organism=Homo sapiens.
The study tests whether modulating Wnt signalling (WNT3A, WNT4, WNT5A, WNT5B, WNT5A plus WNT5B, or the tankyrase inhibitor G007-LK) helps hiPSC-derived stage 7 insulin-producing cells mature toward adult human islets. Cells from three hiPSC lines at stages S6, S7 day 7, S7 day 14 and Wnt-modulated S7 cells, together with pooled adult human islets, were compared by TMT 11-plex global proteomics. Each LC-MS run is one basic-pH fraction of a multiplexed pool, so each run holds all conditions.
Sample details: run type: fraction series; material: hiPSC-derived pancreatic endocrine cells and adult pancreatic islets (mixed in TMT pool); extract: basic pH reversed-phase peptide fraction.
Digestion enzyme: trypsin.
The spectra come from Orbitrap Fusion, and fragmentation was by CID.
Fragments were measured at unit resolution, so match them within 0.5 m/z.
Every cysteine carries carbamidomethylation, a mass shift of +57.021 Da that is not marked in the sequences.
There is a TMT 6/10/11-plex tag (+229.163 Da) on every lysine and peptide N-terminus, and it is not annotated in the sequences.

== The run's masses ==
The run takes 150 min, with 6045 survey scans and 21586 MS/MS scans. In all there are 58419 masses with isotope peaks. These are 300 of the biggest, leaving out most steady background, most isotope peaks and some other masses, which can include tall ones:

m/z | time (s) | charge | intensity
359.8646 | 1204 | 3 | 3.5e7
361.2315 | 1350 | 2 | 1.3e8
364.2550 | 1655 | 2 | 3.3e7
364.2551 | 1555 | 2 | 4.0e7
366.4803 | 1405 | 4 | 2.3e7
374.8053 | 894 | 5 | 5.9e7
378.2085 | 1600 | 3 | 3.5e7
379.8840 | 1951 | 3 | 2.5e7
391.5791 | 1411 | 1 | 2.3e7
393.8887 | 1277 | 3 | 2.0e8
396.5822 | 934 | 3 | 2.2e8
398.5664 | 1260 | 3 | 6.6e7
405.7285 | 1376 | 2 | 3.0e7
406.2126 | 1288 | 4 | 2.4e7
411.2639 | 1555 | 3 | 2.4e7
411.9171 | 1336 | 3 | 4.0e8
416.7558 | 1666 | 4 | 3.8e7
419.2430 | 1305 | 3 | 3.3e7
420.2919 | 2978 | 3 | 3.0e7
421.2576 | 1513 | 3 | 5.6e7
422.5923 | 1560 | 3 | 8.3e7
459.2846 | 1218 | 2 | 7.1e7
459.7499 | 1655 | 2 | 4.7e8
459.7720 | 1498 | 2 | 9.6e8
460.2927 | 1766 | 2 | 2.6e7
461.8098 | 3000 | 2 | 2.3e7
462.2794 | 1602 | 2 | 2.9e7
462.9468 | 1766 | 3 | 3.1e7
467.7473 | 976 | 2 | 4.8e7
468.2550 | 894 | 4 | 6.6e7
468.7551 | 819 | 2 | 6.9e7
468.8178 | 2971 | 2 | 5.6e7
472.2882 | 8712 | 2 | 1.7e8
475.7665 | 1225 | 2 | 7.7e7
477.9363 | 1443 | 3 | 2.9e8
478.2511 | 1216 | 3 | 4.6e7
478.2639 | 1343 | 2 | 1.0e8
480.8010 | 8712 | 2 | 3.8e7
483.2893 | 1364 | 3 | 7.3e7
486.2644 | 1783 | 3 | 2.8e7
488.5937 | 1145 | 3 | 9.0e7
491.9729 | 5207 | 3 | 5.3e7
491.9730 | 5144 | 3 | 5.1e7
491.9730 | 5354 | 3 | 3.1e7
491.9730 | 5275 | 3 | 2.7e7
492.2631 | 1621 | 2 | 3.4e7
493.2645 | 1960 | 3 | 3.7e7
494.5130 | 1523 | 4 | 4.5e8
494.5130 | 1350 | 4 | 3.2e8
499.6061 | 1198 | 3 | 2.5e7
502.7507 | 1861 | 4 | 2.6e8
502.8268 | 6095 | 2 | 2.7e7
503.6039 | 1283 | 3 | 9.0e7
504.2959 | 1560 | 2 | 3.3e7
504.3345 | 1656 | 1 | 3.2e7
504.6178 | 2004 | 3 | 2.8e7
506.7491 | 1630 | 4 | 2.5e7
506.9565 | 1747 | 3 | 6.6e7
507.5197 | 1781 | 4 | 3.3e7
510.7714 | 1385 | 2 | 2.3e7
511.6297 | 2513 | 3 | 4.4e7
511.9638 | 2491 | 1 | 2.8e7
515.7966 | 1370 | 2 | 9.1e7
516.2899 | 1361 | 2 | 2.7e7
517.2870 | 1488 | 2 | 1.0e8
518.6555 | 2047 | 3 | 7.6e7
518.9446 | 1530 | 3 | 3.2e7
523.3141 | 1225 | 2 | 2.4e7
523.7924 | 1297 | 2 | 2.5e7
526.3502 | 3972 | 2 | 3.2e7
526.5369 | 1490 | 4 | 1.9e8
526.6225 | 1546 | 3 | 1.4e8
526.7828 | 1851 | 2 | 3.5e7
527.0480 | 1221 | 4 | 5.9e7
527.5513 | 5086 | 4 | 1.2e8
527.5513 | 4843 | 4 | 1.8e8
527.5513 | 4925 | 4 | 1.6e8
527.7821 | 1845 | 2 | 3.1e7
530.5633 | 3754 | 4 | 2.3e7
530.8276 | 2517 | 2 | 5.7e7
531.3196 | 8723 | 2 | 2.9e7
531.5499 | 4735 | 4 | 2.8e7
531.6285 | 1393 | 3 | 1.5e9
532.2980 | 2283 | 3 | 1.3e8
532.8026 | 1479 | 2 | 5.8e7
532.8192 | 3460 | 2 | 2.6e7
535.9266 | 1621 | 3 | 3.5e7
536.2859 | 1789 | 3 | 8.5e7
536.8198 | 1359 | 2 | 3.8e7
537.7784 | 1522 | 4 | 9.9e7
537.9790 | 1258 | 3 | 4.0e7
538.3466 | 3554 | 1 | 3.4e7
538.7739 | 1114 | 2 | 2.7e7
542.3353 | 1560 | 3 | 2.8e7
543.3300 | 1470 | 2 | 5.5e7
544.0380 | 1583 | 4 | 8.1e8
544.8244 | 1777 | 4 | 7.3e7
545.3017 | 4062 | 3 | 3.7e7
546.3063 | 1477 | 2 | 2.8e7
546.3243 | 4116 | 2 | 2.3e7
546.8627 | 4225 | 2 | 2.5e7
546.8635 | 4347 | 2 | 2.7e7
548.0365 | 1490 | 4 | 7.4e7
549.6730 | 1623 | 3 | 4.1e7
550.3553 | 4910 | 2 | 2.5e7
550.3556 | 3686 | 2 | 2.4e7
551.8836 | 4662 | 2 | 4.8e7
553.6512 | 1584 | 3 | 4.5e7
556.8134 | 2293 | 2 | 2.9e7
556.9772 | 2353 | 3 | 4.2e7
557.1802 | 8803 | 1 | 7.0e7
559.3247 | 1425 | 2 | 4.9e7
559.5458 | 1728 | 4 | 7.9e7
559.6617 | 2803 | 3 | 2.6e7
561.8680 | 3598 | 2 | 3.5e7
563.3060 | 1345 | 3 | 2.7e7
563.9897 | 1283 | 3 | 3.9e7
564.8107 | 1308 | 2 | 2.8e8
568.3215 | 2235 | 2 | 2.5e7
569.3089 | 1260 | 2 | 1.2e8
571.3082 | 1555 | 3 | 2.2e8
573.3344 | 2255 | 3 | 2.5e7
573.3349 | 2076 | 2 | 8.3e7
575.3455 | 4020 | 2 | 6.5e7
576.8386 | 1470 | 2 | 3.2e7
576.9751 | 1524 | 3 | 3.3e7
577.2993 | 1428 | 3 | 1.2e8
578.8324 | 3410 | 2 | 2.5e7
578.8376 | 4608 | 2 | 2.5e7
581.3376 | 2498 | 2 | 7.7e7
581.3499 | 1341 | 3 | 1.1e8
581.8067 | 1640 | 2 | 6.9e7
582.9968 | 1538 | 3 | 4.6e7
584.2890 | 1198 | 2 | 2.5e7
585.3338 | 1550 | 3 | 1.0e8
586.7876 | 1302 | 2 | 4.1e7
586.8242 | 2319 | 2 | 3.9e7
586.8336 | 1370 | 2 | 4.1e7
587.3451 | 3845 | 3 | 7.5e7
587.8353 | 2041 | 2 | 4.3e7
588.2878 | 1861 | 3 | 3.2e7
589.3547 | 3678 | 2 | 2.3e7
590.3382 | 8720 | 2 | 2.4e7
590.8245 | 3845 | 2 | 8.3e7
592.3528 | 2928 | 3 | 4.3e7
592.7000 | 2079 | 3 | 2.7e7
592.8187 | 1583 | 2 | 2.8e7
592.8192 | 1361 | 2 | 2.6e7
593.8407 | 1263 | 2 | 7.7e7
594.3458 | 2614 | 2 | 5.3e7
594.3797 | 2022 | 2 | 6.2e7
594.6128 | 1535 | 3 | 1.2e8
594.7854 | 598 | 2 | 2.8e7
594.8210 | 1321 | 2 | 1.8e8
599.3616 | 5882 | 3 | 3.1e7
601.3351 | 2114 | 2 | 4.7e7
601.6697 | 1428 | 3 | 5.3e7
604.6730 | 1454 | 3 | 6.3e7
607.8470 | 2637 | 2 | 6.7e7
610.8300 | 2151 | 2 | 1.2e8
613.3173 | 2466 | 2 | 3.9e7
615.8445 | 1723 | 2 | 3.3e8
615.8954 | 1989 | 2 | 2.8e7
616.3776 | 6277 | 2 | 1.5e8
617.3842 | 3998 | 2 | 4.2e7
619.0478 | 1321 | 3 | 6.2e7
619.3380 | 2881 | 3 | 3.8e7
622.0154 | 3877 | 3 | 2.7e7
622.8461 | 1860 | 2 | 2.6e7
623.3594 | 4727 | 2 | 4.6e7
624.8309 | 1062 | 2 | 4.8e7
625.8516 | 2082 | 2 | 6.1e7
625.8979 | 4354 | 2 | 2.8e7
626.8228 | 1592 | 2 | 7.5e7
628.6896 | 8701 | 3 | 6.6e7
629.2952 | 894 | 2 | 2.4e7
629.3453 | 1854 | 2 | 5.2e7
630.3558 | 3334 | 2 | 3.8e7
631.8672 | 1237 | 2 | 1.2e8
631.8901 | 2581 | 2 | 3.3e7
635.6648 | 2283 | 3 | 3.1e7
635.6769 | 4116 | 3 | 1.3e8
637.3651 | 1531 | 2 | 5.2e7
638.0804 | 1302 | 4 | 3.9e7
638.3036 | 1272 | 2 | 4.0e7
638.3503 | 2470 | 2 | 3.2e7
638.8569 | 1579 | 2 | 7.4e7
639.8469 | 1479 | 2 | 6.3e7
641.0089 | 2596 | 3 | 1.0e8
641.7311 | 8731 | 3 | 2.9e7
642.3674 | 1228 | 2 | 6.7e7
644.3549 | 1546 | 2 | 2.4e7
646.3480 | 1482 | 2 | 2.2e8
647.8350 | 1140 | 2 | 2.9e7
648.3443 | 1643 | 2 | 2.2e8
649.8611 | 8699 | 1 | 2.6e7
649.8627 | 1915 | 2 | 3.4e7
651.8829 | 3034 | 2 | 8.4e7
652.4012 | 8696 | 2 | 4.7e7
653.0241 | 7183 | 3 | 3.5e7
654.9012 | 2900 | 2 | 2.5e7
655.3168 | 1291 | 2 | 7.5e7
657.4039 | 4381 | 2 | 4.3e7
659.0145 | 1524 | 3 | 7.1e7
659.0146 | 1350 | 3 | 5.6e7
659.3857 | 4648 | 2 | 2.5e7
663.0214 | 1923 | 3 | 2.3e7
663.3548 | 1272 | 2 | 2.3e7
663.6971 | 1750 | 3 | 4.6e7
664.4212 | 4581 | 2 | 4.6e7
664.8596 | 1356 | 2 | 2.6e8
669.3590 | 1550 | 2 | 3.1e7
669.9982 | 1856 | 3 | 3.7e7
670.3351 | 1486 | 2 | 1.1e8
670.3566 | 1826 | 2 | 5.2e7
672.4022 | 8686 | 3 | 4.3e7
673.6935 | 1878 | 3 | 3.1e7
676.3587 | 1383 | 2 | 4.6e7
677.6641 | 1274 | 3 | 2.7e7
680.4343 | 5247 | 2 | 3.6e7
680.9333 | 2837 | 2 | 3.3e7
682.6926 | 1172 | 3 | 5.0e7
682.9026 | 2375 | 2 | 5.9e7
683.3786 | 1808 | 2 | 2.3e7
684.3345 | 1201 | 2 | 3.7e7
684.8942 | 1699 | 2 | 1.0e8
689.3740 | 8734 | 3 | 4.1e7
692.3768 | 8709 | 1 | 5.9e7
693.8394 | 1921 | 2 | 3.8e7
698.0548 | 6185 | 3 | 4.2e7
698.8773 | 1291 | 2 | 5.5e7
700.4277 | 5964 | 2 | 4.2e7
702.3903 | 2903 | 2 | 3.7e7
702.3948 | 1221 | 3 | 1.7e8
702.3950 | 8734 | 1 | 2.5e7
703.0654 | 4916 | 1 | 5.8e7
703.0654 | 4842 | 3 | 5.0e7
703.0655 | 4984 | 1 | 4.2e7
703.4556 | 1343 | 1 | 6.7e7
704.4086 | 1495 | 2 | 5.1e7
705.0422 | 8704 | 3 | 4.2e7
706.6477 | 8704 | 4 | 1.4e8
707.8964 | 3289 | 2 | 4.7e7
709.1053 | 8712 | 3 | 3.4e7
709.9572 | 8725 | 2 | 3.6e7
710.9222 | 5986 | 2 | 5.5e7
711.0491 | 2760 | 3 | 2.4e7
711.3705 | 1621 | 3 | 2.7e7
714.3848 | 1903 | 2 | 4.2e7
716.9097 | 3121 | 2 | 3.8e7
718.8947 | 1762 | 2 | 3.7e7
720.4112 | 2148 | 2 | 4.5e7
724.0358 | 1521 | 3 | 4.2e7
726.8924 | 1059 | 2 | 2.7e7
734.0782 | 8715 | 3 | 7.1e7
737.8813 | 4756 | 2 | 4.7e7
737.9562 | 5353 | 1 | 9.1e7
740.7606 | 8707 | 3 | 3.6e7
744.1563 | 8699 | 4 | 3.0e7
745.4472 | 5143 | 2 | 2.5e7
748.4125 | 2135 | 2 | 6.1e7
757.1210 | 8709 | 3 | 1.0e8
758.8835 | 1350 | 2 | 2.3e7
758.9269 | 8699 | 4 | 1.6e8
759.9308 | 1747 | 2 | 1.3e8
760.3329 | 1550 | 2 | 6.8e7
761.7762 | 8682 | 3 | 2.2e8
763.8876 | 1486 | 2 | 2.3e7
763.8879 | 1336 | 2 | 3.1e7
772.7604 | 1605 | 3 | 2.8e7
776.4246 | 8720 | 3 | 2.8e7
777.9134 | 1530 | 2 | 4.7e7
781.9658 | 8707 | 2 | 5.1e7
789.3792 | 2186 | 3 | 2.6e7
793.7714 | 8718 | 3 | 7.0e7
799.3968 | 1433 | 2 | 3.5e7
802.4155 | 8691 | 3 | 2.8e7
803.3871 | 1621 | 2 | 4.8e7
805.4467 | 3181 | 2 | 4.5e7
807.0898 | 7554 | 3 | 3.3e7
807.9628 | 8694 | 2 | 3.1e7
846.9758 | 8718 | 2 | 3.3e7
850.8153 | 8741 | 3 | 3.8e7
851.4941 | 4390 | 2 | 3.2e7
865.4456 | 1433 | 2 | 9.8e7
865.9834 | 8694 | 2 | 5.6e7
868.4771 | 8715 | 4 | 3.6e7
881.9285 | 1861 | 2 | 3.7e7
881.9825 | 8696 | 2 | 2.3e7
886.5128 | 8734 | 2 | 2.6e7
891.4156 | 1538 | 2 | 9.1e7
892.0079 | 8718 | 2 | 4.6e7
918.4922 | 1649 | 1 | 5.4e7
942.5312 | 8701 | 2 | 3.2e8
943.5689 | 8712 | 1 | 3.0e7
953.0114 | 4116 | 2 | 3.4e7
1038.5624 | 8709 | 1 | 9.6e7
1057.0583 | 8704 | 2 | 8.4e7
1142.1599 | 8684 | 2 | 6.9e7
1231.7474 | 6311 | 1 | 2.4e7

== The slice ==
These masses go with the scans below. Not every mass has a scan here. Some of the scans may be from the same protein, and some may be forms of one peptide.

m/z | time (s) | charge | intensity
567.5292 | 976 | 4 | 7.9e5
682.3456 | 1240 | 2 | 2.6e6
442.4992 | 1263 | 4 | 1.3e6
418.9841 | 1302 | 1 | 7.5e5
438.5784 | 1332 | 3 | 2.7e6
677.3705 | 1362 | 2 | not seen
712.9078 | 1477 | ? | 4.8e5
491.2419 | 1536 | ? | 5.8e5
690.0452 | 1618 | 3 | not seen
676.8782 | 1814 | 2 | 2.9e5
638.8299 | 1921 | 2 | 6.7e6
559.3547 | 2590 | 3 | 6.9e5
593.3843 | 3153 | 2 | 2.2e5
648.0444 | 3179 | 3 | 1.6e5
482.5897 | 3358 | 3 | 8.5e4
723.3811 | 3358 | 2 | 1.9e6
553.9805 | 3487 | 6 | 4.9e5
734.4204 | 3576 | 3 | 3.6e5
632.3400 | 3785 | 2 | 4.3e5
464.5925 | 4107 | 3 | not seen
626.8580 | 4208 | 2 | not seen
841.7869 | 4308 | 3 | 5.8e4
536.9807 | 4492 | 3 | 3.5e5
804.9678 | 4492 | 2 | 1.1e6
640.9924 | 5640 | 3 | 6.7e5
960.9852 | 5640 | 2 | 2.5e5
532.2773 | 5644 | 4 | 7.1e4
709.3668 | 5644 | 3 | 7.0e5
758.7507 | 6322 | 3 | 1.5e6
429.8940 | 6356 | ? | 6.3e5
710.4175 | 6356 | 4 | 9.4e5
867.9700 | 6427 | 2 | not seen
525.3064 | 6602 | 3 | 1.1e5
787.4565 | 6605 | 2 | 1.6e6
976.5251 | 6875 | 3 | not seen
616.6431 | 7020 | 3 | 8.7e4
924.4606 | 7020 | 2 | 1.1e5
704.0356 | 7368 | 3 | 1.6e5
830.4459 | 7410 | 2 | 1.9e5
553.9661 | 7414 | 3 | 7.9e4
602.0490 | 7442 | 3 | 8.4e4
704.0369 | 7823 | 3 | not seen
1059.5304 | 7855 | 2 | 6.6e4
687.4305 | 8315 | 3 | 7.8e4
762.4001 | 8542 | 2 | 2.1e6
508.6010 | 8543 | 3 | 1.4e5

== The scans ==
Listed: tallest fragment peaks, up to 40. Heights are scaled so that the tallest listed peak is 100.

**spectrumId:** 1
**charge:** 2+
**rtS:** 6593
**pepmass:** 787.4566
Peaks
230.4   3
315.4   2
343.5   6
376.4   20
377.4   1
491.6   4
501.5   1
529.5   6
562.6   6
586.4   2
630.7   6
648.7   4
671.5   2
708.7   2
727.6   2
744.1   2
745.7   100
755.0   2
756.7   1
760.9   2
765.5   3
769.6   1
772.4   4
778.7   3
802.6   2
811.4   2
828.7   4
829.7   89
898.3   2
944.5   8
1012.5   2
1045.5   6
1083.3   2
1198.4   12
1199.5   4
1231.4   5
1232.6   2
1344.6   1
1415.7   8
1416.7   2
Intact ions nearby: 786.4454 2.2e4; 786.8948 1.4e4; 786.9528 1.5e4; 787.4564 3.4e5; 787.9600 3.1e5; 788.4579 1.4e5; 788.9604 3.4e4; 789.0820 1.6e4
Explained peaks: a1 315.4; b1 343.5; y1 376.4; y1 iso1 377.4; y2 491.6; a2 501.5; b2 529.5; y3 562.6; b3 630.7; b4-18 727.6; b4 745.7; y5 772.4; prec-18^2 778.7; b5 802.6; y6 829.7; y7 944.5; b7 1012.5; y8 1045.5; b9 1198.4; b9 iso1 1199.5
Proposed peptides:
  LWTN[+0.9840]GPIADK (firm)
From: Chymotrypsin-C (CTRC, Q99895)

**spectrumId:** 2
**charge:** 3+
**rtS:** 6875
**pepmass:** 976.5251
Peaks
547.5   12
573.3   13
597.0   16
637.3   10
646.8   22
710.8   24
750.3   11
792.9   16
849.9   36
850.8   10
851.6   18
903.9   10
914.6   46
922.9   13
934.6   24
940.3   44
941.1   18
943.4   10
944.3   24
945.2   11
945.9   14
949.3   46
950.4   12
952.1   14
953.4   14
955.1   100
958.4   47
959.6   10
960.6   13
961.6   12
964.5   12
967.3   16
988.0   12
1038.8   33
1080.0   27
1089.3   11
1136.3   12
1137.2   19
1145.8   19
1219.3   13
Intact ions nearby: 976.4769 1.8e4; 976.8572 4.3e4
Explained peaks: b5^2 547.5; b6^2 597.0; y3 637.3; y4 750.3; b9^2 792.9; b10^2 849.9; y5 851.6; b11^2 914.6; b12^2 988.0; b13^2 1038.8; b14-18^2 or y16-18^2 1080.0; b14^2 or y16^2 1089.3; b15^2 1145.8; b16^2 1219.3
Proposed peptides:
  KYSQQVVEYDEFTTLM[+15.9949]NK picked at isotope +1 (firm)
From: Nesprin-2 (SYNE2, Q8WXH0)

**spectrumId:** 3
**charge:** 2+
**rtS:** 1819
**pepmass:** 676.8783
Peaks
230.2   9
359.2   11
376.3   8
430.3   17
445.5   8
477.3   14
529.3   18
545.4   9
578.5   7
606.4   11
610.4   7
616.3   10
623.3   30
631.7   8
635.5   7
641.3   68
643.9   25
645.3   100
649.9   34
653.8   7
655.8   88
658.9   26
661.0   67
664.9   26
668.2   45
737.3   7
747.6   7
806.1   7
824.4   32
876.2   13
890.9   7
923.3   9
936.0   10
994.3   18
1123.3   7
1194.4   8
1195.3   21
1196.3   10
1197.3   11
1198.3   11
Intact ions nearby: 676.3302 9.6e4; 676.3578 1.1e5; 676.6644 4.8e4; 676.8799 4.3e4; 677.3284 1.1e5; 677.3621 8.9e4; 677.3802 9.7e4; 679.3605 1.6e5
Explained peaks: b1 359.2; y1 376.3; b2 430.3; y2 477.3; b3 529.3; y3 606.4; b4 616.3; prec-18^2 668.2; y4 737.3; y5 824.4
Proposed peptides:
  EAVSMETK (firm)
From: Ubiquitin carboxyl-terminal hydrolase 31 (USP31, Q70CQ4)

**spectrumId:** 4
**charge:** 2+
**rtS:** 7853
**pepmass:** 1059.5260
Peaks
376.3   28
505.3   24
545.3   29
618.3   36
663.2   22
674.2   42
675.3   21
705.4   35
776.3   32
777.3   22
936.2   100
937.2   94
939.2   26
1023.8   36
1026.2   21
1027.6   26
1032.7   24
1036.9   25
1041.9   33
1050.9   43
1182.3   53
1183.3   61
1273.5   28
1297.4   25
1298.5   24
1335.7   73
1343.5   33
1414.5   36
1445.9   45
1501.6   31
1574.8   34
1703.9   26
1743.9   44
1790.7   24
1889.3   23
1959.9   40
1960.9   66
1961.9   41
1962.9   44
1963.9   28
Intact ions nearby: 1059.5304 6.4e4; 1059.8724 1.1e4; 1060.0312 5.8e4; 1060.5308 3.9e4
Explained peaks: y1 376.3; y2 505.3; b2 545.3; y3 618.3; b3 674.2; b3 iso1 675.3; y4 705.4; y5 776.3; b5 936.2; y6 939.2; y8 1182.3; y9 1297.4; y9 iso1 1298.5
Proposed peptides:
  WEEFDENYASLEK (firm)
From: Nesprin-2 (SYNE2, Q8WXH0)

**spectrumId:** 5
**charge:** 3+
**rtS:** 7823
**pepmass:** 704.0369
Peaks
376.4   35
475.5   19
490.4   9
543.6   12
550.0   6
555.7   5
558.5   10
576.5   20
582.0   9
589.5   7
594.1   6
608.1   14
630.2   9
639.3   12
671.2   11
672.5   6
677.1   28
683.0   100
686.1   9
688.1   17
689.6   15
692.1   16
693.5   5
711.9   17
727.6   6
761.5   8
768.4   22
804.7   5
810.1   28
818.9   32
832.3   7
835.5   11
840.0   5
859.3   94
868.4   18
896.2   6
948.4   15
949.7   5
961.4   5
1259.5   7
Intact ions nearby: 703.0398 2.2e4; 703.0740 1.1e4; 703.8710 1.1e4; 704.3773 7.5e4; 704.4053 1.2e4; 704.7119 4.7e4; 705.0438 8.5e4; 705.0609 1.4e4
Explained peaks: y1 376.4; y2 490.4; b7^2 543.6; y7^2 582.0; y3 589.5; b8^2 608.1; b9^2 688.1; y9^2 711.9; b10^2 761.5; b5 835.5; b12-18^2 or b12-17^2 859.3; b12^2 868.4; b6 948.4
Proposed peptides:
  VVMEFLHECM[+15.9949]VNK (firm)
From: DBIRD complex subunit ZNF326 (ZNF326, Q5BKZ1)

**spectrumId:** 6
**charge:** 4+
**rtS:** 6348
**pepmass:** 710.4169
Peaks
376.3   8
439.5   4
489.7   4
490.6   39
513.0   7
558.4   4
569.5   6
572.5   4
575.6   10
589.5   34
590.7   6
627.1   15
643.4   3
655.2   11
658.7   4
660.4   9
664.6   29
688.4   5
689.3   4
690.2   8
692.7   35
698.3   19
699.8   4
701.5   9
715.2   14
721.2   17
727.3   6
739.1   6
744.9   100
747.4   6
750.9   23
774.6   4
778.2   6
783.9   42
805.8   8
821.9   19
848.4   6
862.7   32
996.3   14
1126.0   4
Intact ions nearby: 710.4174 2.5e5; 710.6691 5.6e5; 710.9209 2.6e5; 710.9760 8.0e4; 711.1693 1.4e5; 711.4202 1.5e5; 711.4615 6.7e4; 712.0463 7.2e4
Explained peaks: y1 376.3; b6^2 439.5; y2 490.6; b7^2 513.0; y9^2 558.4; b11^3 or b3-18 575.6; y3 589.5; b9^2 or b13^3 627.1; y4-17 643.4; y4 660.4; b14^3 664.6; b15^3 698.3; y5 747.4; b17^3 750.9; b18^3 783.9; b10^2 805.8; b19^3 821.9; y6 848.4; b11^2 862.7; b14^2 996.3
Proposed peptides:
  HLIGQVM[+15.9949]IDKNPGITSAVNK (firm)
From: tRNA (guanine(37)-N(1))-methyltransferase (TRMT5, Q32P41)

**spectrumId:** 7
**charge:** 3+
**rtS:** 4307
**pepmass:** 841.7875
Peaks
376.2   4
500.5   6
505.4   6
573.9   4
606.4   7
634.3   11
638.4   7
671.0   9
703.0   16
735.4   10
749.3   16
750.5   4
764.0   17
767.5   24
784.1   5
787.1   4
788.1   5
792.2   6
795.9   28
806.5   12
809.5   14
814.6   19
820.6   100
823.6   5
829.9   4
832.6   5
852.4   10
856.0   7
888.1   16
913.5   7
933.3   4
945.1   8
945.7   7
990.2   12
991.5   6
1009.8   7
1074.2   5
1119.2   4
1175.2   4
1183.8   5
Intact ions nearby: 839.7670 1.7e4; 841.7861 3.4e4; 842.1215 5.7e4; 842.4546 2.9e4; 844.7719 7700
Explained peaks: y1 376.2; b5^2 500.5; y2 505.4; b6^2 573.9; y3 634.3; b7^2 638.4; b8^2 703.0; y4 749.3; b9^2 767.5; b10-18^2 787.1; b10^2 795.9; y5 820.6; b11^2 852.4; b12^2 888.1; y6 933.3; b13^2 945.7; y7 990.2
Proposed peptides:
  KLEVAM[+15.9949]EEEGLADEEK (firm)
From: Serine/threonine-protein kinase 38-like (STK38L, Q9Y2H1)

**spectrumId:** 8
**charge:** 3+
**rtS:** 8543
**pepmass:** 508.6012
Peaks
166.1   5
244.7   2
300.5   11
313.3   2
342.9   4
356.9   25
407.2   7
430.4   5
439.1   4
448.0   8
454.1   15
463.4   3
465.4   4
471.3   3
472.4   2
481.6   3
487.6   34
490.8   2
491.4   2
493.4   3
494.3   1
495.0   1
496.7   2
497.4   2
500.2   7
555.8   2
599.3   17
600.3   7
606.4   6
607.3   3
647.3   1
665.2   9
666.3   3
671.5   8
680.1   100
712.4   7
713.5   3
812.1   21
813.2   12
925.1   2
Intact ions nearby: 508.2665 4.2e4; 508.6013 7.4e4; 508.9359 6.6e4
Explained peaks: y1 166.1; b3^2 300.5; b4^2 356.9; b5^2 430.4; y7-18^2 or b2-17 454.1; y7^2 463.4; b2 471.3; b6^2 487.6; b7^2 555.8; b3 599.3; b3 iso1 600.3; b8^2 606.4; y5 665.2; y5 iso1 666.3; b9^2 680.1; b4 712.4; b4 iso1 713.5; y6 812.1; y6 iso1 813.2
Proposed peptides:
  LQQLFNHTM[+15.9949]F (firm)
From: Myosin-9 (MYH9, P35579) (or a close relative)

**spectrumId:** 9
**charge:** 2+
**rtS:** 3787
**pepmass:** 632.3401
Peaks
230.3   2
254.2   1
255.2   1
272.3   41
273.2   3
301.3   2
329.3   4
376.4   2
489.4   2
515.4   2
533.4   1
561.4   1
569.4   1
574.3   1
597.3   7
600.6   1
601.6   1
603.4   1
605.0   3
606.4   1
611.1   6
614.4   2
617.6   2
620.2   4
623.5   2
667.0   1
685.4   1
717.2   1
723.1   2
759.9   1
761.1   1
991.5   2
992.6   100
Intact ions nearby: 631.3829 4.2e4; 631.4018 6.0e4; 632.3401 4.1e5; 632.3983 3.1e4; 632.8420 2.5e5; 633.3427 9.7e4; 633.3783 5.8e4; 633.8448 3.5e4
Explained peaks: y2 272.3; y8^2 489.4; prec-18^2 623.5; b7 992.6
Proposed peptides:
  GFQMLADPR (fair)
From: COMM domain-containing protein 3 (COMMD3, Q9UBI1), if the peptide is right

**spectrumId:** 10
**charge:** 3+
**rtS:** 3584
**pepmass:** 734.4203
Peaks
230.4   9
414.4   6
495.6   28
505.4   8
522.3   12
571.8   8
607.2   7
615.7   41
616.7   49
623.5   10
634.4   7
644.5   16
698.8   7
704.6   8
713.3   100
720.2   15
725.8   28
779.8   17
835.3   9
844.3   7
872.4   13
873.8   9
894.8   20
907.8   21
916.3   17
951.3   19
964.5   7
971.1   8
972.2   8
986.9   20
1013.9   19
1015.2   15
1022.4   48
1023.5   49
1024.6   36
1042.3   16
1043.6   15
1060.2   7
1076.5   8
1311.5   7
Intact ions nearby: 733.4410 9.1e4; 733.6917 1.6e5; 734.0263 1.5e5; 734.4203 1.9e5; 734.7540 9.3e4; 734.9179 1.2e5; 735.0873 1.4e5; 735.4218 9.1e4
Explained peaks: y10^2 607.2; y16^3 634.4; b4 644.5; y13^2 779.8; y14^2 844.3; y6 872.4; y15^2 894.8; b14^2 916.3; y16^2 951.3; b15^2 964.5; b7-17 972.2; b16^2 1013.9; b8-18 or y8 1042.3; b8 1060.2; b11-18 1311.5
Proposed peptides:
  ALTECQGAVGLGSKPVR (firm)
From: tRNA selenocysteine 1-associated protein 1 (TRNAU1AP, Q9NX07)

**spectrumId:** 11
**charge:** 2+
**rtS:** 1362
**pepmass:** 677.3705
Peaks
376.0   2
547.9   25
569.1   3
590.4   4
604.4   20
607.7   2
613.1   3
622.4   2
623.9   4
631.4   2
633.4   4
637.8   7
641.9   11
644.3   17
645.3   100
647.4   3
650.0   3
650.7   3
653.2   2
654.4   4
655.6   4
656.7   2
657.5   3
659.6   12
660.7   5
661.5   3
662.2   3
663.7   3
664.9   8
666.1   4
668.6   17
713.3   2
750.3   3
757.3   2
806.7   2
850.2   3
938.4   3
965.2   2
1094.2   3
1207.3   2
Explained peaks: b8^2 547.9; y5 604.4; prec-18^2 668.6; b5 750.3
Proposed peptides:
  HLAQASQELQ (good)
From: Proprotein convertase subtilisin/kexin type 9 (PCSK9, Q8NBP7)

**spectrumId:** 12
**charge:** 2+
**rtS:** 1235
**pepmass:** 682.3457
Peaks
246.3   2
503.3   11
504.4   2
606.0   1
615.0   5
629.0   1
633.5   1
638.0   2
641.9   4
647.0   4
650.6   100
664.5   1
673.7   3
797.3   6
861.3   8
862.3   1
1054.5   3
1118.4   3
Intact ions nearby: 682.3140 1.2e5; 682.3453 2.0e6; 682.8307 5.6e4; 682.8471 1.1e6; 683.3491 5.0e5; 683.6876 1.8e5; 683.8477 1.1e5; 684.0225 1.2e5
Explained peaks: y2 246.3; y5 503.3; y5 iso1 504.4; b10^2 638.0; b6 861.3; b6 iso1 862.3; b9 1118.4
Proposed peptides:
  NM[+15.9949]AALDAADRA (fair)
From: CDP-diacylglycerol--inositol 3-phosphatidyltransferase (CDIPT, O14735), if the peptide is right

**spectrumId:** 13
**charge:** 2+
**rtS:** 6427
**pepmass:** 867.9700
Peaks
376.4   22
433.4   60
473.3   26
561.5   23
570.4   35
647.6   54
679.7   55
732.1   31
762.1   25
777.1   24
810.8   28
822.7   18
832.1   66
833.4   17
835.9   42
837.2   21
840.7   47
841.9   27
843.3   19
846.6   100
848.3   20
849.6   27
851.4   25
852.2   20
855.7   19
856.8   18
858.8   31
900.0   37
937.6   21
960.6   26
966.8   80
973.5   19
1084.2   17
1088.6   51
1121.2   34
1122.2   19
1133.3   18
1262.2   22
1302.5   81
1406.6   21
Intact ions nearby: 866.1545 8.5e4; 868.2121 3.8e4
Explained peaks: y1 376.4; y2 433.4; y4 647.6; prec-18^2 858.8; b6 973.5; b7 1088.6; b9 1302.5; y10 1406.6
Proposed peptides:
  VCIEEIDVDGK (firm)
From: Lamin-B1 (LMNB1, P20700)

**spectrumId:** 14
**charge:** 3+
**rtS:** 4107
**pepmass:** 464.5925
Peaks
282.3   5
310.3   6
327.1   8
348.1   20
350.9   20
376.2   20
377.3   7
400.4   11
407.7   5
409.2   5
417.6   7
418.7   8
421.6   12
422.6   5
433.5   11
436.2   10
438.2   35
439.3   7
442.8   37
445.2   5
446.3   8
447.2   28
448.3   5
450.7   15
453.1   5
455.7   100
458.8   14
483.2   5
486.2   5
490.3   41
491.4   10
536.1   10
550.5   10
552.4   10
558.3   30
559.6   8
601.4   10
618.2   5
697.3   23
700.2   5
Explained peaks: b5^2 348.1; b3 445.2; prec-18^3 458.8; b8^2 536.1; y4 550.5; b4 558.3; y5 697.3
Proposed peptides:
  GSALHFEVFR (firm)
From: SH2 domain-containing protein 3A (SH2D3A, Q9BRG2)

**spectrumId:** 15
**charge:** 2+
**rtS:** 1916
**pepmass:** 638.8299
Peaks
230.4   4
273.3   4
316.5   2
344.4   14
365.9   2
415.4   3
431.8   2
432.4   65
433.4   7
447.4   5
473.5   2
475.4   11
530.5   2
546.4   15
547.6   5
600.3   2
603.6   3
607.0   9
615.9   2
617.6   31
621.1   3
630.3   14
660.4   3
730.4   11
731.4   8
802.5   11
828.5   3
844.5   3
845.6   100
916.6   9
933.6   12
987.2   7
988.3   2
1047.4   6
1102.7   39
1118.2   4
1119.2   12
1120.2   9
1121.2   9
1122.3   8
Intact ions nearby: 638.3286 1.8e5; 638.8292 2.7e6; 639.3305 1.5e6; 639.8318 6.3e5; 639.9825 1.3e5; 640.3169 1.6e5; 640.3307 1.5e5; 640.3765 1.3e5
Explained peaks: y2-17 273.3; a1 316.5; b1 344.4; y4-17 415.4; y4 432.4; y4 iso1 433.4; a2 447.4; b2 475.4; y5-17 530.5; b3 546.4; b3 iso1 547.6; b4 617.6; prec-18^2 630.3; y6 660.4; y8 802.5; b6-17 828.5; b6 845.6; b7 916.6; y9 933.6; b9 1102.7
Proposed peptides:
  NMAALDAADR (firm)
From: CDP-diacylglycerol--inositol 3-phosphatidyltransferase (CDIPT, O14735)

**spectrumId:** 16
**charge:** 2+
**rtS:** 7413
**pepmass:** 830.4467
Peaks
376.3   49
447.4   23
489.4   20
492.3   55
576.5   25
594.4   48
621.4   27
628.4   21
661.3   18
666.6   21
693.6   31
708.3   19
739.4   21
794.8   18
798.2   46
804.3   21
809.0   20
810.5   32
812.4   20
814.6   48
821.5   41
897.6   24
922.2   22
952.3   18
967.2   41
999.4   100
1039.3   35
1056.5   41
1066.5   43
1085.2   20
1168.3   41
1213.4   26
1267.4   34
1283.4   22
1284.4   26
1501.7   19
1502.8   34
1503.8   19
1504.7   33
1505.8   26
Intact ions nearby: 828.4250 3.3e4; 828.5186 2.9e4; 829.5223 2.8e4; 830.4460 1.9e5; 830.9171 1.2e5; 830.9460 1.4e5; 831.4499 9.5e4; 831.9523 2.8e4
Explained peaks: y1 376.3; y2 447.4; b2 492.3; y3 594.4; b3 621.4; y4 693.6; b4 708.3; y5-17 804.3; y6 952.3; b6 967.2; y7 1039.3; b7 1066.5; y8 1168.3; b8 1213.4; y9 1283.4; b9 1284.4
Proposed peptides:
  FDESMQVFAK (firm)
From: Vam6/Vps39-like protein (VPS39, Q96JC1)

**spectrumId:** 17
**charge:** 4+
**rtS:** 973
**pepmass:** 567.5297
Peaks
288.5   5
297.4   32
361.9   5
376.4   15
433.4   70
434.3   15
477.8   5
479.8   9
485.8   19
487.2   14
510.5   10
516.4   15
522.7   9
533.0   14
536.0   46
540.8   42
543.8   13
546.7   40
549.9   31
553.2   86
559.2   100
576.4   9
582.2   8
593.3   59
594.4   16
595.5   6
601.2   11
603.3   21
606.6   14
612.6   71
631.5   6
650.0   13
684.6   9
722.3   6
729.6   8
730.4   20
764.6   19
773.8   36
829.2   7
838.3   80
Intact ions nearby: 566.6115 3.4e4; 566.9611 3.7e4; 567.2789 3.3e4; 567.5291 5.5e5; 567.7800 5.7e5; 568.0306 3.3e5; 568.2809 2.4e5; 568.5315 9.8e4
Explained peaks: y3^2 297.4; y4^2 361.9; y1 376.4; y2 433.4; y2 iso1 434.3; b10^3 487.2; y7^2 549.9; b12^3 559.2; b8-18^2 or y3-17 576.4; y3 593.3; y3 iso1 594.4; b13^3 612.6; b9^2 650.0; y4 722.3; b11-18^2 764.6; b11^2 773.8; b12^2 838.3
Proposed peptides:
  VHTGERPYECSECGK (firm)
From: Zinc finger protein 134 (ZNF134, P52741) (or a close relative)

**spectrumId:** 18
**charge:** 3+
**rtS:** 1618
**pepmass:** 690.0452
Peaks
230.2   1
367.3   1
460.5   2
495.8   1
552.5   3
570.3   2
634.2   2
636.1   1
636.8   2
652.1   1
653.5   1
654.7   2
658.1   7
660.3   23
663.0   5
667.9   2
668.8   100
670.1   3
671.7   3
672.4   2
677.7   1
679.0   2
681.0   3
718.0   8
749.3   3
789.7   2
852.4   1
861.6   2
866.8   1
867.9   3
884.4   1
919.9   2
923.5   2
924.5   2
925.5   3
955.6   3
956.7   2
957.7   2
Explained peaks: y6^2 552.5; b4 634.2; y8^2 660.3; b11^2 668.8; y9^2 718.0; b5 749.3
Proposed peptides:
  AAM[+15.9949]DN[+0.9840]SEIAGEKK (firm)
From: MICOS complex subunit MIC60 (IMMT, Q16891)

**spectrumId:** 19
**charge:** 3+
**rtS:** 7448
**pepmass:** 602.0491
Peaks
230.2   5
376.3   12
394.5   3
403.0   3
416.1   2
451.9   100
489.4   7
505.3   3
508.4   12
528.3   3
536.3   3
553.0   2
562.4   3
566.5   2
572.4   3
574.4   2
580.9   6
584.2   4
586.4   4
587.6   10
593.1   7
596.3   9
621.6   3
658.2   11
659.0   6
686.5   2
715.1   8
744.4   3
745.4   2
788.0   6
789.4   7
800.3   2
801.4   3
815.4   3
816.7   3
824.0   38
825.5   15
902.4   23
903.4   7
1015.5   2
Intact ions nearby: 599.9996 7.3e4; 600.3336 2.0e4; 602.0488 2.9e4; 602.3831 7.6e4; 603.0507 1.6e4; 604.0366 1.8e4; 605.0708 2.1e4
Explained peaks: y1 376.3; y5^2 or b4^2 451.9; y2 489.4; b5^2 508.4; prec-18^3 596.3; b7^2 658.2; b8^2 715.1; y8^2 744.4; y4 789.4; y5 or b4 902.4; b5 1015.5
Proposed peptides:
  SKLDIWNIK (firm)
From: Nesprin-2 (SYNE2, Q8WXH0)

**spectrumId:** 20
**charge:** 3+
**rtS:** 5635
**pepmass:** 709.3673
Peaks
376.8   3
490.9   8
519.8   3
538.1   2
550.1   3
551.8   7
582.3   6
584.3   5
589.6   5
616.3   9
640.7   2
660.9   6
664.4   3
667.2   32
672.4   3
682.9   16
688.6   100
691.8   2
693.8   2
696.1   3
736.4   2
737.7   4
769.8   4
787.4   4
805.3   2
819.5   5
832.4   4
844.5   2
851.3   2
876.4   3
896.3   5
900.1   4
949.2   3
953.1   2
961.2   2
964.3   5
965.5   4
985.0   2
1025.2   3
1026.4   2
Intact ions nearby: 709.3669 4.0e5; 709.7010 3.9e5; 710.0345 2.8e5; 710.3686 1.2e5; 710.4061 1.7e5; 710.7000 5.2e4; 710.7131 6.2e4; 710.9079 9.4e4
Explained peaks: b8^2 616.3; b9^2 696.1; y4 736.4
Proposed peptides:
  VVM[+15.9949]EFLHECM[+15.9949]VNK (good)
From: DBIRD complex subunit ZNF326 (ZNF326, Q5BKZ1)

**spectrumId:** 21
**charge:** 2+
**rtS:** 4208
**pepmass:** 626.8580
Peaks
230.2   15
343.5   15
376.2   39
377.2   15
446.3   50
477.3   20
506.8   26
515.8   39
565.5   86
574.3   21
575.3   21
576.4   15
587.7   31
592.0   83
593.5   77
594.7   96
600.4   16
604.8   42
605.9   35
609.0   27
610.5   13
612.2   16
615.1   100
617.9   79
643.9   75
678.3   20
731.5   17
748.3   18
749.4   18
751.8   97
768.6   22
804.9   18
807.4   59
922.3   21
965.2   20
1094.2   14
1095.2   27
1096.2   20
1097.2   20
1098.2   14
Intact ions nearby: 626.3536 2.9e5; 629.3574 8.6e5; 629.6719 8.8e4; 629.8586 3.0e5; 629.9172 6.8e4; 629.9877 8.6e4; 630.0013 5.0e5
Explained peaks: y4 446.3; b3 565.5; prec-18^2 617.9; b4 678.3; b5 807.4; y8 922.3
Proposed peptides:
  TSFLEGTLR (firm)
From: Unconventional myosin-X (MYO10, Q9HD67)

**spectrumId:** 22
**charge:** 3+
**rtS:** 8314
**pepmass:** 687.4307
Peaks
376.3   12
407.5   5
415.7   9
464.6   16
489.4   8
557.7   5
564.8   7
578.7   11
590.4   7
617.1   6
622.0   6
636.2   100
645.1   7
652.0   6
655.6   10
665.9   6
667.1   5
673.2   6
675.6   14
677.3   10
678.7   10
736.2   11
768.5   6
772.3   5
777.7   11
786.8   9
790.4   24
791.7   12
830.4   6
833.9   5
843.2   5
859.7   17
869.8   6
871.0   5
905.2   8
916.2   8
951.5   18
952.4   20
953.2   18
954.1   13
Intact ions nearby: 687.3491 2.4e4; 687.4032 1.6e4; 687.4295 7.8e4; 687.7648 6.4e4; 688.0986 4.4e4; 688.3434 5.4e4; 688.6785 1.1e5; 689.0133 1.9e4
Explained peaks: y1 376.3; b4^2 464.6; y2 489.4; b6^2 578.7; y3 590.4; b7^2 636.2; y4 677.3; b9^2 736.2; b10^2 786.8; y5 790.4; b11^2 843.2; y11^2 859.7
Proposed peptides:
  IIKNPMDLSTIK (firm)
From: Transcription intermediary factor 1-alpha (TRIM24, O15164)

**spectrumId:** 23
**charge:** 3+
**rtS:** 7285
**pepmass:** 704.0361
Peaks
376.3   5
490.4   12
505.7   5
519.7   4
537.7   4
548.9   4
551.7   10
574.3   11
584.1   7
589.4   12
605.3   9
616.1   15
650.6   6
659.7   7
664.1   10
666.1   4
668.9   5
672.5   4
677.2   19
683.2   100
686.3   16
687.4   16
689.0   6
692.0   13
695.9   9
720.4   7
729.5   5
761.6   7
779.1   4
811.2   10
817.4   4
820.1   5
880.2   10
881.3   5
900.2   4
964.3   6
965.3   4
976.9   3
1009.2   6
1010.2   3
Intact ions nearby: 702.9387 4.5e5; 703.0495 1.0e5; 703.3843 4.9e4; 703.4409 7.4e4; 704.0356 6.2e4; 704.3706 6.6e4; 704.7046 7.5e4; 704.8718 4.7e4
Same precursor as scan 5, but 9 min earlier. A modification may sit on another residue here, which would move the fragments between the two sites. The peaks in common include scan 5's y1, y2 and y3.
Explained peaks: y1 376.3; y2 490.4; b7^2 551.7; y7^2 574.3; y3 589.4; b8^2 616.1; b4-18 686.3; b9^2 695.9; y4 720.4; b11^2 811.2; y5 880.2; y5 iso1 881.3
Proposed peptides:
  VVM[+15.9949]EFLHECMVNK (firm)
From: DBIRD complex subunit ZNF326 (ZNF326, Q5BKZ1)

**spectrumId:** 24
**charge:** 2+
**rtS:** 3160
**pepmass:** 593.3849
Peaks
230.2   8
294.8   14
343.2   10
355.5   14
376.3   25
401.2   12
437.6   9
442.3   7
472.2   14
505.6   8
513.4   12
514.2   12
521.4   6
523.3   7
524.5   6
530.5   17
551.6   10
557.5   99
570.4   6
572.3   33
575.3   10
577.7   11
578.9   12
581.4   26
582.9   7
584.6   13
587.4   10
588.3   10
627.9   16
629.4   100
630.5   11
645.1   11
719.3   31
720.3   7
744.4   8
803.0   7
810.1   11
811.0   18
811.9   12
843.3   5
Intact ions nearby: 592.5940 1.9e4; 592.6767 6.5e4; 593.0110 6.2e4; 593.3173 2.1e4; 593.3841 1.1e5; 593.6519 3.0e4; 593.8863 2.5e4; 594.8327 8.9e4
Explained peaks: b1 343.2; y1 376.3; b2 442.3; b3 557.5; prec-18^2 584.6; y4 629.4; y4 iso1 630.5; y5 744.4
Proposed peptides:
  LVDPGVK (tentative)
From: Signal recognition particle subunit SRP54 (SRP54, P61011), if the peptide is right

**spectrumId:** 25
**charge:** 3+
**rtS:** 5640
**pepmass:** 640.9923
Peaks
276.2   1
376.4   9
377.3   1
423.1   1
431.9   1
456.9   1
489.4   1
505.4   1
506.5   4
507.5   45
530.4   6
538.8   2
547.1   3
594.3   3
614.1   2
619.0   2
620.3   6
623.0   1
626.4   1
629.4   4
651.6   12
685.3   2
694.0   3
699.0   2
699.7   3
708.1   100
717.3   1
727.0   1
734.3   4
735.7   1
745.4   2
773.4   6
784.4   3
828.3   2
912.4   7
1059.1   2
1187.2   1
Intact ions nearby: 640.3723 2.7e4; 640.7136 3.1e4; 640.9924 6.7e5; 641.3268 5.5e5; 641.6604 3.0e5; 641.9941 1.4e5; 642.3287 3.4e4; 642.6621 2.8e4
Explained peaks: y1 376.4; y1 iso1 377.3; y2 507.5; b6^2 530.4; b7^2 594.3; y3 620.3; b8^2 651.6; b9^2 708.1; y4 734.3; b10^2 773.4; b4 784.4; b5 912.4
Proposed peptides:
  DM[+15.9949]YEQFQNIMK (firm)
From: Signal recognition particle subunit SRP54 (SRP54, P61011)

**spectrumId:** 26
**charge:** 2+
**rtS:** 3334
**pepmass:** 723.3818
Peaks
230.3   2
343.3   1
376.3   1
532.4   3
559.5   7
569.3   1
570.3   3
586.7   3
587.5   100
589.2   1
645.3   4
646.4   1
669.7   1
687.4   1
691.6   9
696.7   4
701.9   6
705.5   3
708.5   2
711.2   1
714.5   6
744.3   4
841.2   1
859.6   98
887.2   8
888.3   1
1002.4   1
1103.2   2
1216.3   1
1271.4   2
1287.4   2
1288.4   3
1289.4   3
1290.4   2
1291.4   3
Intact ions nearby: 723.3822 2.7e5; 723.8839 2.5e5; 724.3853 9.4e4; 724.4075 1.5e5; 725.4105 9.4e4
Explained peaks: b3 532.4; y4-17 570.3; y4 587.5; b4 645.3; b4 iso1 646.4; prec-18^2 714.5; b5 744.3; b6 859.6
Proposed peptides:
  SSQIVDPWER (firm)
From: Integrator complex subunit 10 (INTS10, Q9NVR2)

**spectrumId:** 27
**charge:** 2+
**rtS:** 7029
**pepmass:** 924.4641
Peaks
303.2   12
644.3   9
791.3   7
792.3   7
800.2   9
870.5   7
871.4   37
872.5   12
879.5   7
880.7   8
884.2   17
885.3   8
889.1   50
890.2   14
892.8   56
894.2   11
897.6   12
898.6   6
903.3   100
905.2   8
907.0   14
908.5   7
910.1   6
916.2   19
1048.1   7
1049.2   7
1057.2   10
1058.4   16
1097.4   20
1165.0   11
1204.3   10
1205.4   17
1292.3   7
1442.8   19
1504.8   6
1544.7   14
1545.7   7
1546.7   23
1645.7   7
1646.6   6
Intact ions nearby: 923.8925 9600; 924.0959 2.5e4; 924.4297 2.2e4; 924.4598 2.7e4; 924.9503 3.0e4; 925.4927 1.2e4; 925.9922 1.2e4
Explained peaks: y2 303.2; y5 644.3; y6 791.3; b5 800.2; b6 871.4; b6 iso1 872.5; prec-17^2 916.2; b7 1057.2; b8 1204.3; a12 1645.7
Proposed peptides:
  DVINEAWFPEDQR (good)
From: Proprotein convertase subtilisin/kexin type 9 (PCSK9, Q8NBP7)

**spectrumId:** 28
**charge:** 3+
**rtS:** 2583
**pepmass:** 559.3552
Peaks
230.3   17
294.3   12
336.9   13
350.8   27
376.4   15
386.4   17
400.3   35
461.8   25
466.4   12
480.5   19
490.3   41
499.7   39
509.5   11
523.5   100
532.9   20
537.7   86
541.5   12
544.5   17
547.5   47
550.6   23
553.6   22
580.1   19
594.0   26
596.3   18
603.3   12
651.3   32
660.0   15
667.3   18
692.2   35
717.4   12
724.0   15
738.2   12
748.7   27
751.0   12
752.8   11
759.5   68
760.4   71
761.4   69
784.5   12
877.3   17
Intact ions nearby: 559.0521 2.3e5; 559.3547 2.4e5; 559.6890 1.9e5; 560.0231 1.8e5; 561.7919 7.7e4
Explained peaks: b1^2 294.3; b2^2 or y4-17^2 350.8; y1 376.4; b3^2 400.3; b4^2 480.5; y2 490.3; b5^2 537.7; prec-18^3 553.6; b6^2 594.0; y3 603.3; b7^2 651.3; y4 717.4; y5 877.3
Proposed peptides:
  KLVCNINK (firm)
From: Alpha-(1,6)-fucosyltransferase (FUT8, Q9BYC5)

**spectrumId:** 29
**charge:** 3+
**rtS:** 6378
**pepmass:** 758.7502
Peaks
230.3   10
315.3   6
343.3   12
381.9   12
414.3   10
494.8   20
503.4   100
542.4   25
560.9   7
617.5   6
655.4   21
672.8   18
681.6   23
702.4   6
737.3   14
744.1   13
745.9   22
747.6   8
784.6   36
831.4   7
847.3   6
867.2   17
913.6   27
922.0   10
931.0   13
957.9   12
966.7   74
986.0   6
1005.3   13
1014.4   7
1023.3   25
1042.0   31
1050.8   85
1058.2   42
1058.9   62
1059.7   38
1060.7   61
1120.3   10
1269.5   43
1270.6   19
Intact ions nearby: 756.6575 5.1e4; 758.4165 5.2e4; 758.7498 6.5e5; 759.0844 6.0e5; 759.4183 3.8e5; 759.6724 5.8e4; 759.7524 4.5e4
Explained peaks: a1 315.3; b1 343.3; y4^2 381.9; b2 414.3; y6^2 503.4; b3 542.4; y7^2 560.9; y8^2 617.5; b4 655.4; y9^2 681.6; y10^2 745.9; b5 784.6; y12^2 867.2; b6 913.6; y13-18^2 922.0; y13^2 931.0; y14^2 966.7; b13^2 986.0; y6 1005.3; b14^2 1050.8; b9 1269.5; b9 iso1 1270.6
Proposed peptides:
  IAQLEEQLDNETKER (firm)
From: Myosin-9 (MYH9, P35579)

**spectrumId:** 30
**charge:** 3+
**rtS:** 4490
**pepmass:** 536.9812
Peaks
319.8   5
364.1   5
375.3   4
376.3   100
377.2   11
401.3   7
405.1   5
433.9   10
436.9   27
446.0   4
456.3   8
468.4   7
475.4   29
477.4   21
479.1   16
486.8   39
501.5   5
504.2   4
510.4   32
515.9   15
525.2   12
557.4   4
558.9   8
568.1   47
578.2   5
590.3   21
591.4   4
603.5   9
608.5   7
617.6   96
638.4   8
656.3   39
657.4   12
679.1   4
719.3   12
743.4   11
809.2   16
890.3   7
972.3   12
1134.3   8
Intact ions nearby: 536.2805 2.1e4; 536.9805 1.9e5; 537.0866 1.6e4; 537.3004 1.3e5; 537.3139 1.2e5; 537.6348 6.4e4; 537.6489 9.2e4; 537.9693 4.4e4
Explained peaks: y1 376.3; y1 iso1 377.2; y5^2 433.9; b6-18^2 436.9; b6^2 446.0; b2 456.3; y6-18^2 468.4; y2 475.4; y6^2 477.4; b7-18^2 501.5; b7^2 510.4; b3 557.4; b8-18^2 558.9; b8^2 568.1; y3 590.3; y3 iso1 591.4; b9-18^2 608.5; b9^2 617.6; b4-18 638.4; b4 656.3; b4 iso1 657.4; y4 719.3; b5 743.4; b6 890.3
Proposed peptides:
  IITVSM[+15.9949]EDVK (firm)
From: RNA cytosine C(5)-methyltransferase NSUN2 (NSUN2, Q08J23)

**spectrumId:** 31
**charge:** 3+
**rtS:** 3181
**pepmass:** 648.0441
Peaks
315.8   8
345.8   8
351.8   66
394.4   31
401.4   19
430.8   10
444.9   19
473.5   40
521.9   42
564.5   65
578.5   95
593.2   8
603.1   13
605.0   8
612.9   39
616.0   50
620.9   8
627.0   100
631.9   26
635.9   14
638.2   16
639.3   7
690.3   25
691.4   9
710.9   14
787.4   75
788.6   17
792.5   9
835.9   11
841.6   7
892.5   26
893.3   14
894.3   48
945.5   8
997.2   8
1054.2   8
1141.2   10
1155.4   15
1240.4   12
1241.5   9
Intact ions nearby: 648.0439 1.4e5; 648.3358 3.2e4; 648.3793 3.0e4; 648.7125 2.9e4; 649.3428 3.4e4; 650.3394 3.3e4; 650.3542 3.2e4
Explained peaks: y6^2 345.8; b2^2 351.8; y7^2 394.4; b3^2 401.4; b4^2 444.9; b5^2 473.5; y4 521.9; b7^2 578.5; y5 593.2; y12^2 620.9; b8^2 627.0; y6 690.3; y6 iso1 691.4; b10^2 710.9; y7 787.4; y7 iso1 788.6; b11^2 792.5; b12^2 835.9; b5 945.5; y9 997.2; y10 1054.2; y11 1141.2; b7 1155.4; y12 1240.4; y12 iso1 1241.5
Proposed peptides:
  KDVSGPLPPAYSPR (firm)
From: Valine--tRNA ligase, mitochondrial (VARS2, Q5ST30)

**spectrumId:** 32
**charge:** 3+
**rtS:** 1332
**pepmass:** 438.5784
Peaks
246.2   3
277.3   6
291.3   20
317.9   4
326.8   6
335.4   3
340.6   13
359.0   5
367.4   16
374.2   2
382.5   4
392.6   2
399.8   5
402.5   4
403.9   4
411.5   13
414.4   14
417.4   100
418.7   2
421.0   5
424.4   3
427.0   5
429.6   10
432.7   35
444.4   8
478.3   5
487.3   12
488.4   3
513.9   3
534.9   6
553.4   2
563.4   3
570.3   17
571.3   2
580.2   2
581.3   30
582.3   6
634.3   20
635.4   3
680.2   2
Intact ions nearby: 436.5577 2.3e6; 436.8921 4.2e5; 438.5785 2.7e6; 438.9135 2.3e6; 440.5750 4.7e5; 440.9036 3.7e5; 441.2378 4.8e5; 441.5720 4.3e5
Explained peaks: y2 246.2; b3^2 291.3; b4^2 340.6; y6^2 367.4; b5^2 414.4; prec-18^3 432.7; b6^2 478.3; y4 487.3; y4 iso1 488.4; b7^2 534.9; b8^2 570.3; b3 581.3; b3 iso1 582.3; y5 634.3; y5 iso1 635.4
Proposed peptides:
  VDHVM[+15.9949]QLAR (firm)
From: ATP-binding cassette sub-family B member 10, mitochondrial (ABCB10, Q9NRK6)

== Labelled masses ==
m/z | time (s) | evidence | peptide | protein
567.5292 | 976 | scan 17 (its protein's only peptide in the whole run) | VHTGERPYECSECGK | ZNF134 (or a close relative) (rests on one peptide)
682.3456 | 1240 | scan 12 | NM[+15.9949]AALDAADRA (uncertain) | CDIPT, if the peptide is right
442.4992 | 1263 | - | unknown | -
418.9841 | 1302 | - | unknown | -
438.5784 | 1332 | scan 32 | VDHVM[+15.9949]QLAR | ABCB10
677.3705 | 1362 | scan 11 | HLAQASQELQ | PCSK9
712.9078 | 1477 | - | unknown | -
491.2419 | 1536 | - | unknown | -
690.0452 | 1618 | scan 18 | AAM[+15.9949]DN[+0.9840]SEIAGEKK | IMMT
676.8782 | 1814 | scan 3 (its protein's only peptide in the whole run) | EAVSMETK | USP31 (rests on one peptide)
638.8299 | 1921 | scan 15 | NMAALDAADR | CDIPT
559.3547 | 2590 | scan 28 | KLVCNINK | FUT8
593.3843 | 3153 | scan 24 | LVDPGVK (uncertain) | SRP54, if the peptide is right
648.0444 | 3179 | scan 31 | KDVSGPLPPAYSPR | VARS2
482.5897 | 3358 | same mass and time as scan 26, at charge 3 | SSQIVDPWER | INTS10
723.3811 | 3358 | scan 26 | SSQIVDPWER | INTS10
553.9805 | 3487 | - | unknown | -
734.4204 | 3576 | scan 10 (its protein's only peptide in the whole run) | ALTECQGAVGLGSKPVR | TRNAU1AP (rests on one peptide)
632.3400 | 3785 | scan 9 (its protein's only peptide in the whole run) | GFQMLADPR (uncertain) | COMMD3, if the peptide is right (rests on one peptide)
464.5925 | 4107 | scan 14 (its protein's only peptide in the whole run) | GSALHFEVFR | SH2D3A (rests on one peptide)
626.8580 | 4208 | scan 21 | TSFLEGTLR | MYO10
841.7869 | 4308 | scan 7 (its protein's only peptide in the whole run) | KLEVAM[+15.9949]EEEGLADEEK | STK38L (rests on one peptide)
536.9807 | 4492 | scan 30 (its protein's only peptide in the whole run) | IITVSM[+15.9949]EDVK | NSUN2 (rests on one peptide)
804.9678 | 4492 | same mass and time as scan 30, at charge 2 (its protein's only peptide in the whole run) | IITVSM[+15.9949]EDVK | NSUN2 (rests on one peptide)
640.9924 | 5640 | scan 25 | DM[+15.9949]YEQFQNIMK | SRP54
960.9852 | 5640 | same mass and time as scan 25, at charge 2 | DM[+15.9949]YEQFQNIMK | SRP54
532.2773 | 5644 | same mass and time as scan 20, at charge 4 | VVM[+15.9949]EFLHECM[+15.9949]VNK | ZNF326
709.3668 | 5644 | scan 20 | VVM[+15.9949]EFLHECM[+15.9949]VNK | ZNF326
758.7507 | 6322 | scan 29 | IAQLEEQLDNETKER | MYH9
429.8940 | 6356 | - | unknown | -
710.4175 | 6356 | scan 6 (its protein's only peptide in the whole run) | HLIGQVM[+15.9949]IDKNPGITSAVNK | TRMT5 (rests on one peptide)
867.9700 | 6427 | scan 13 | VCIEEIDVDGK | LMNB1
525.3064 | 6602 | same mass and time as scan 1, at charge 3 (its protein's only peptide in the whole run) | LWTN[+0.9840]GPIADK | CTRC (rests on one peptide)
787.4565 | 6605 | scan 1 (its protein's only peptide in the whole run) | LWTN[+0.9840]GPIADK | CTRC (rests on one peptide)
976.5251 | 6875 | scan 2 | KYSQQVVEYDEFTTLM[+15.9949]NK picked at isotope +1 | SYNE2
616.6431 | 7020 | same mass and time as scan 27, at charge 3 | DVINEAWFPEDQR | PCSK9
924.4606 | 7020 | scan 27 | DVINEAWFPEDQR | PCSK9
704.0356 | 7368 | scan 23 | VVM[+15.9949]EFLHECMVNK | ZNF326
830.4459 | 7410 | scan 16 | FDESMQVFAK | VPS39
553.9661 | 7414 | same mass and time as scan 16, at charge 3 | FDESMQVFAK | VPS39
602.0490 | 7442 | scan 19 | SKLDIWNIK | SYNE2
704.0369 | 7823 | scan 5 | VVMEFLHECM[+15.9949]VNK | ZNF326
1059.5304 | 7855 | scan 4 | WEEFDENYASLEK | SYNE2
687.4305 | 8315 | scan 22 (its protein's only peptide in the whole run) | IIKNPMDLSTIK | TRIM24 (rests on one peptide)
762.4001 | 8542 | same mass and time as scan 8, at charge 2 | LQQLFNHTM[+15.9949]F | MYH9 (or a close relative)
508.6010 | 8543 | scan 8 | LQQLFNHTM[+15.9949]F | MYH9 (or a close relative)

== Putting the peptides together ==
- Scans 2, 4 and 19: 3 peptides of Nesprin-2 (SYNE2, Q8WXH0). These scans cover residues 500-508, 2617-2634 and 4840-4852 of its 6885 residues.
- Scans 8 and 29: 2 peptides of Myosin-9 (MYH9, P35579). These scans cover residues 476-485 and 1816-1830 of its 1960 residues. 1 of the peptides could also come from a close relative.
- Scans 11 and 27: 2 peptides of Proprotein convertase subtilisin/kexin type 9 (PCSK9, Q8NBP7). These scans cover residues 422-434 and 683-692 of its 692 residues.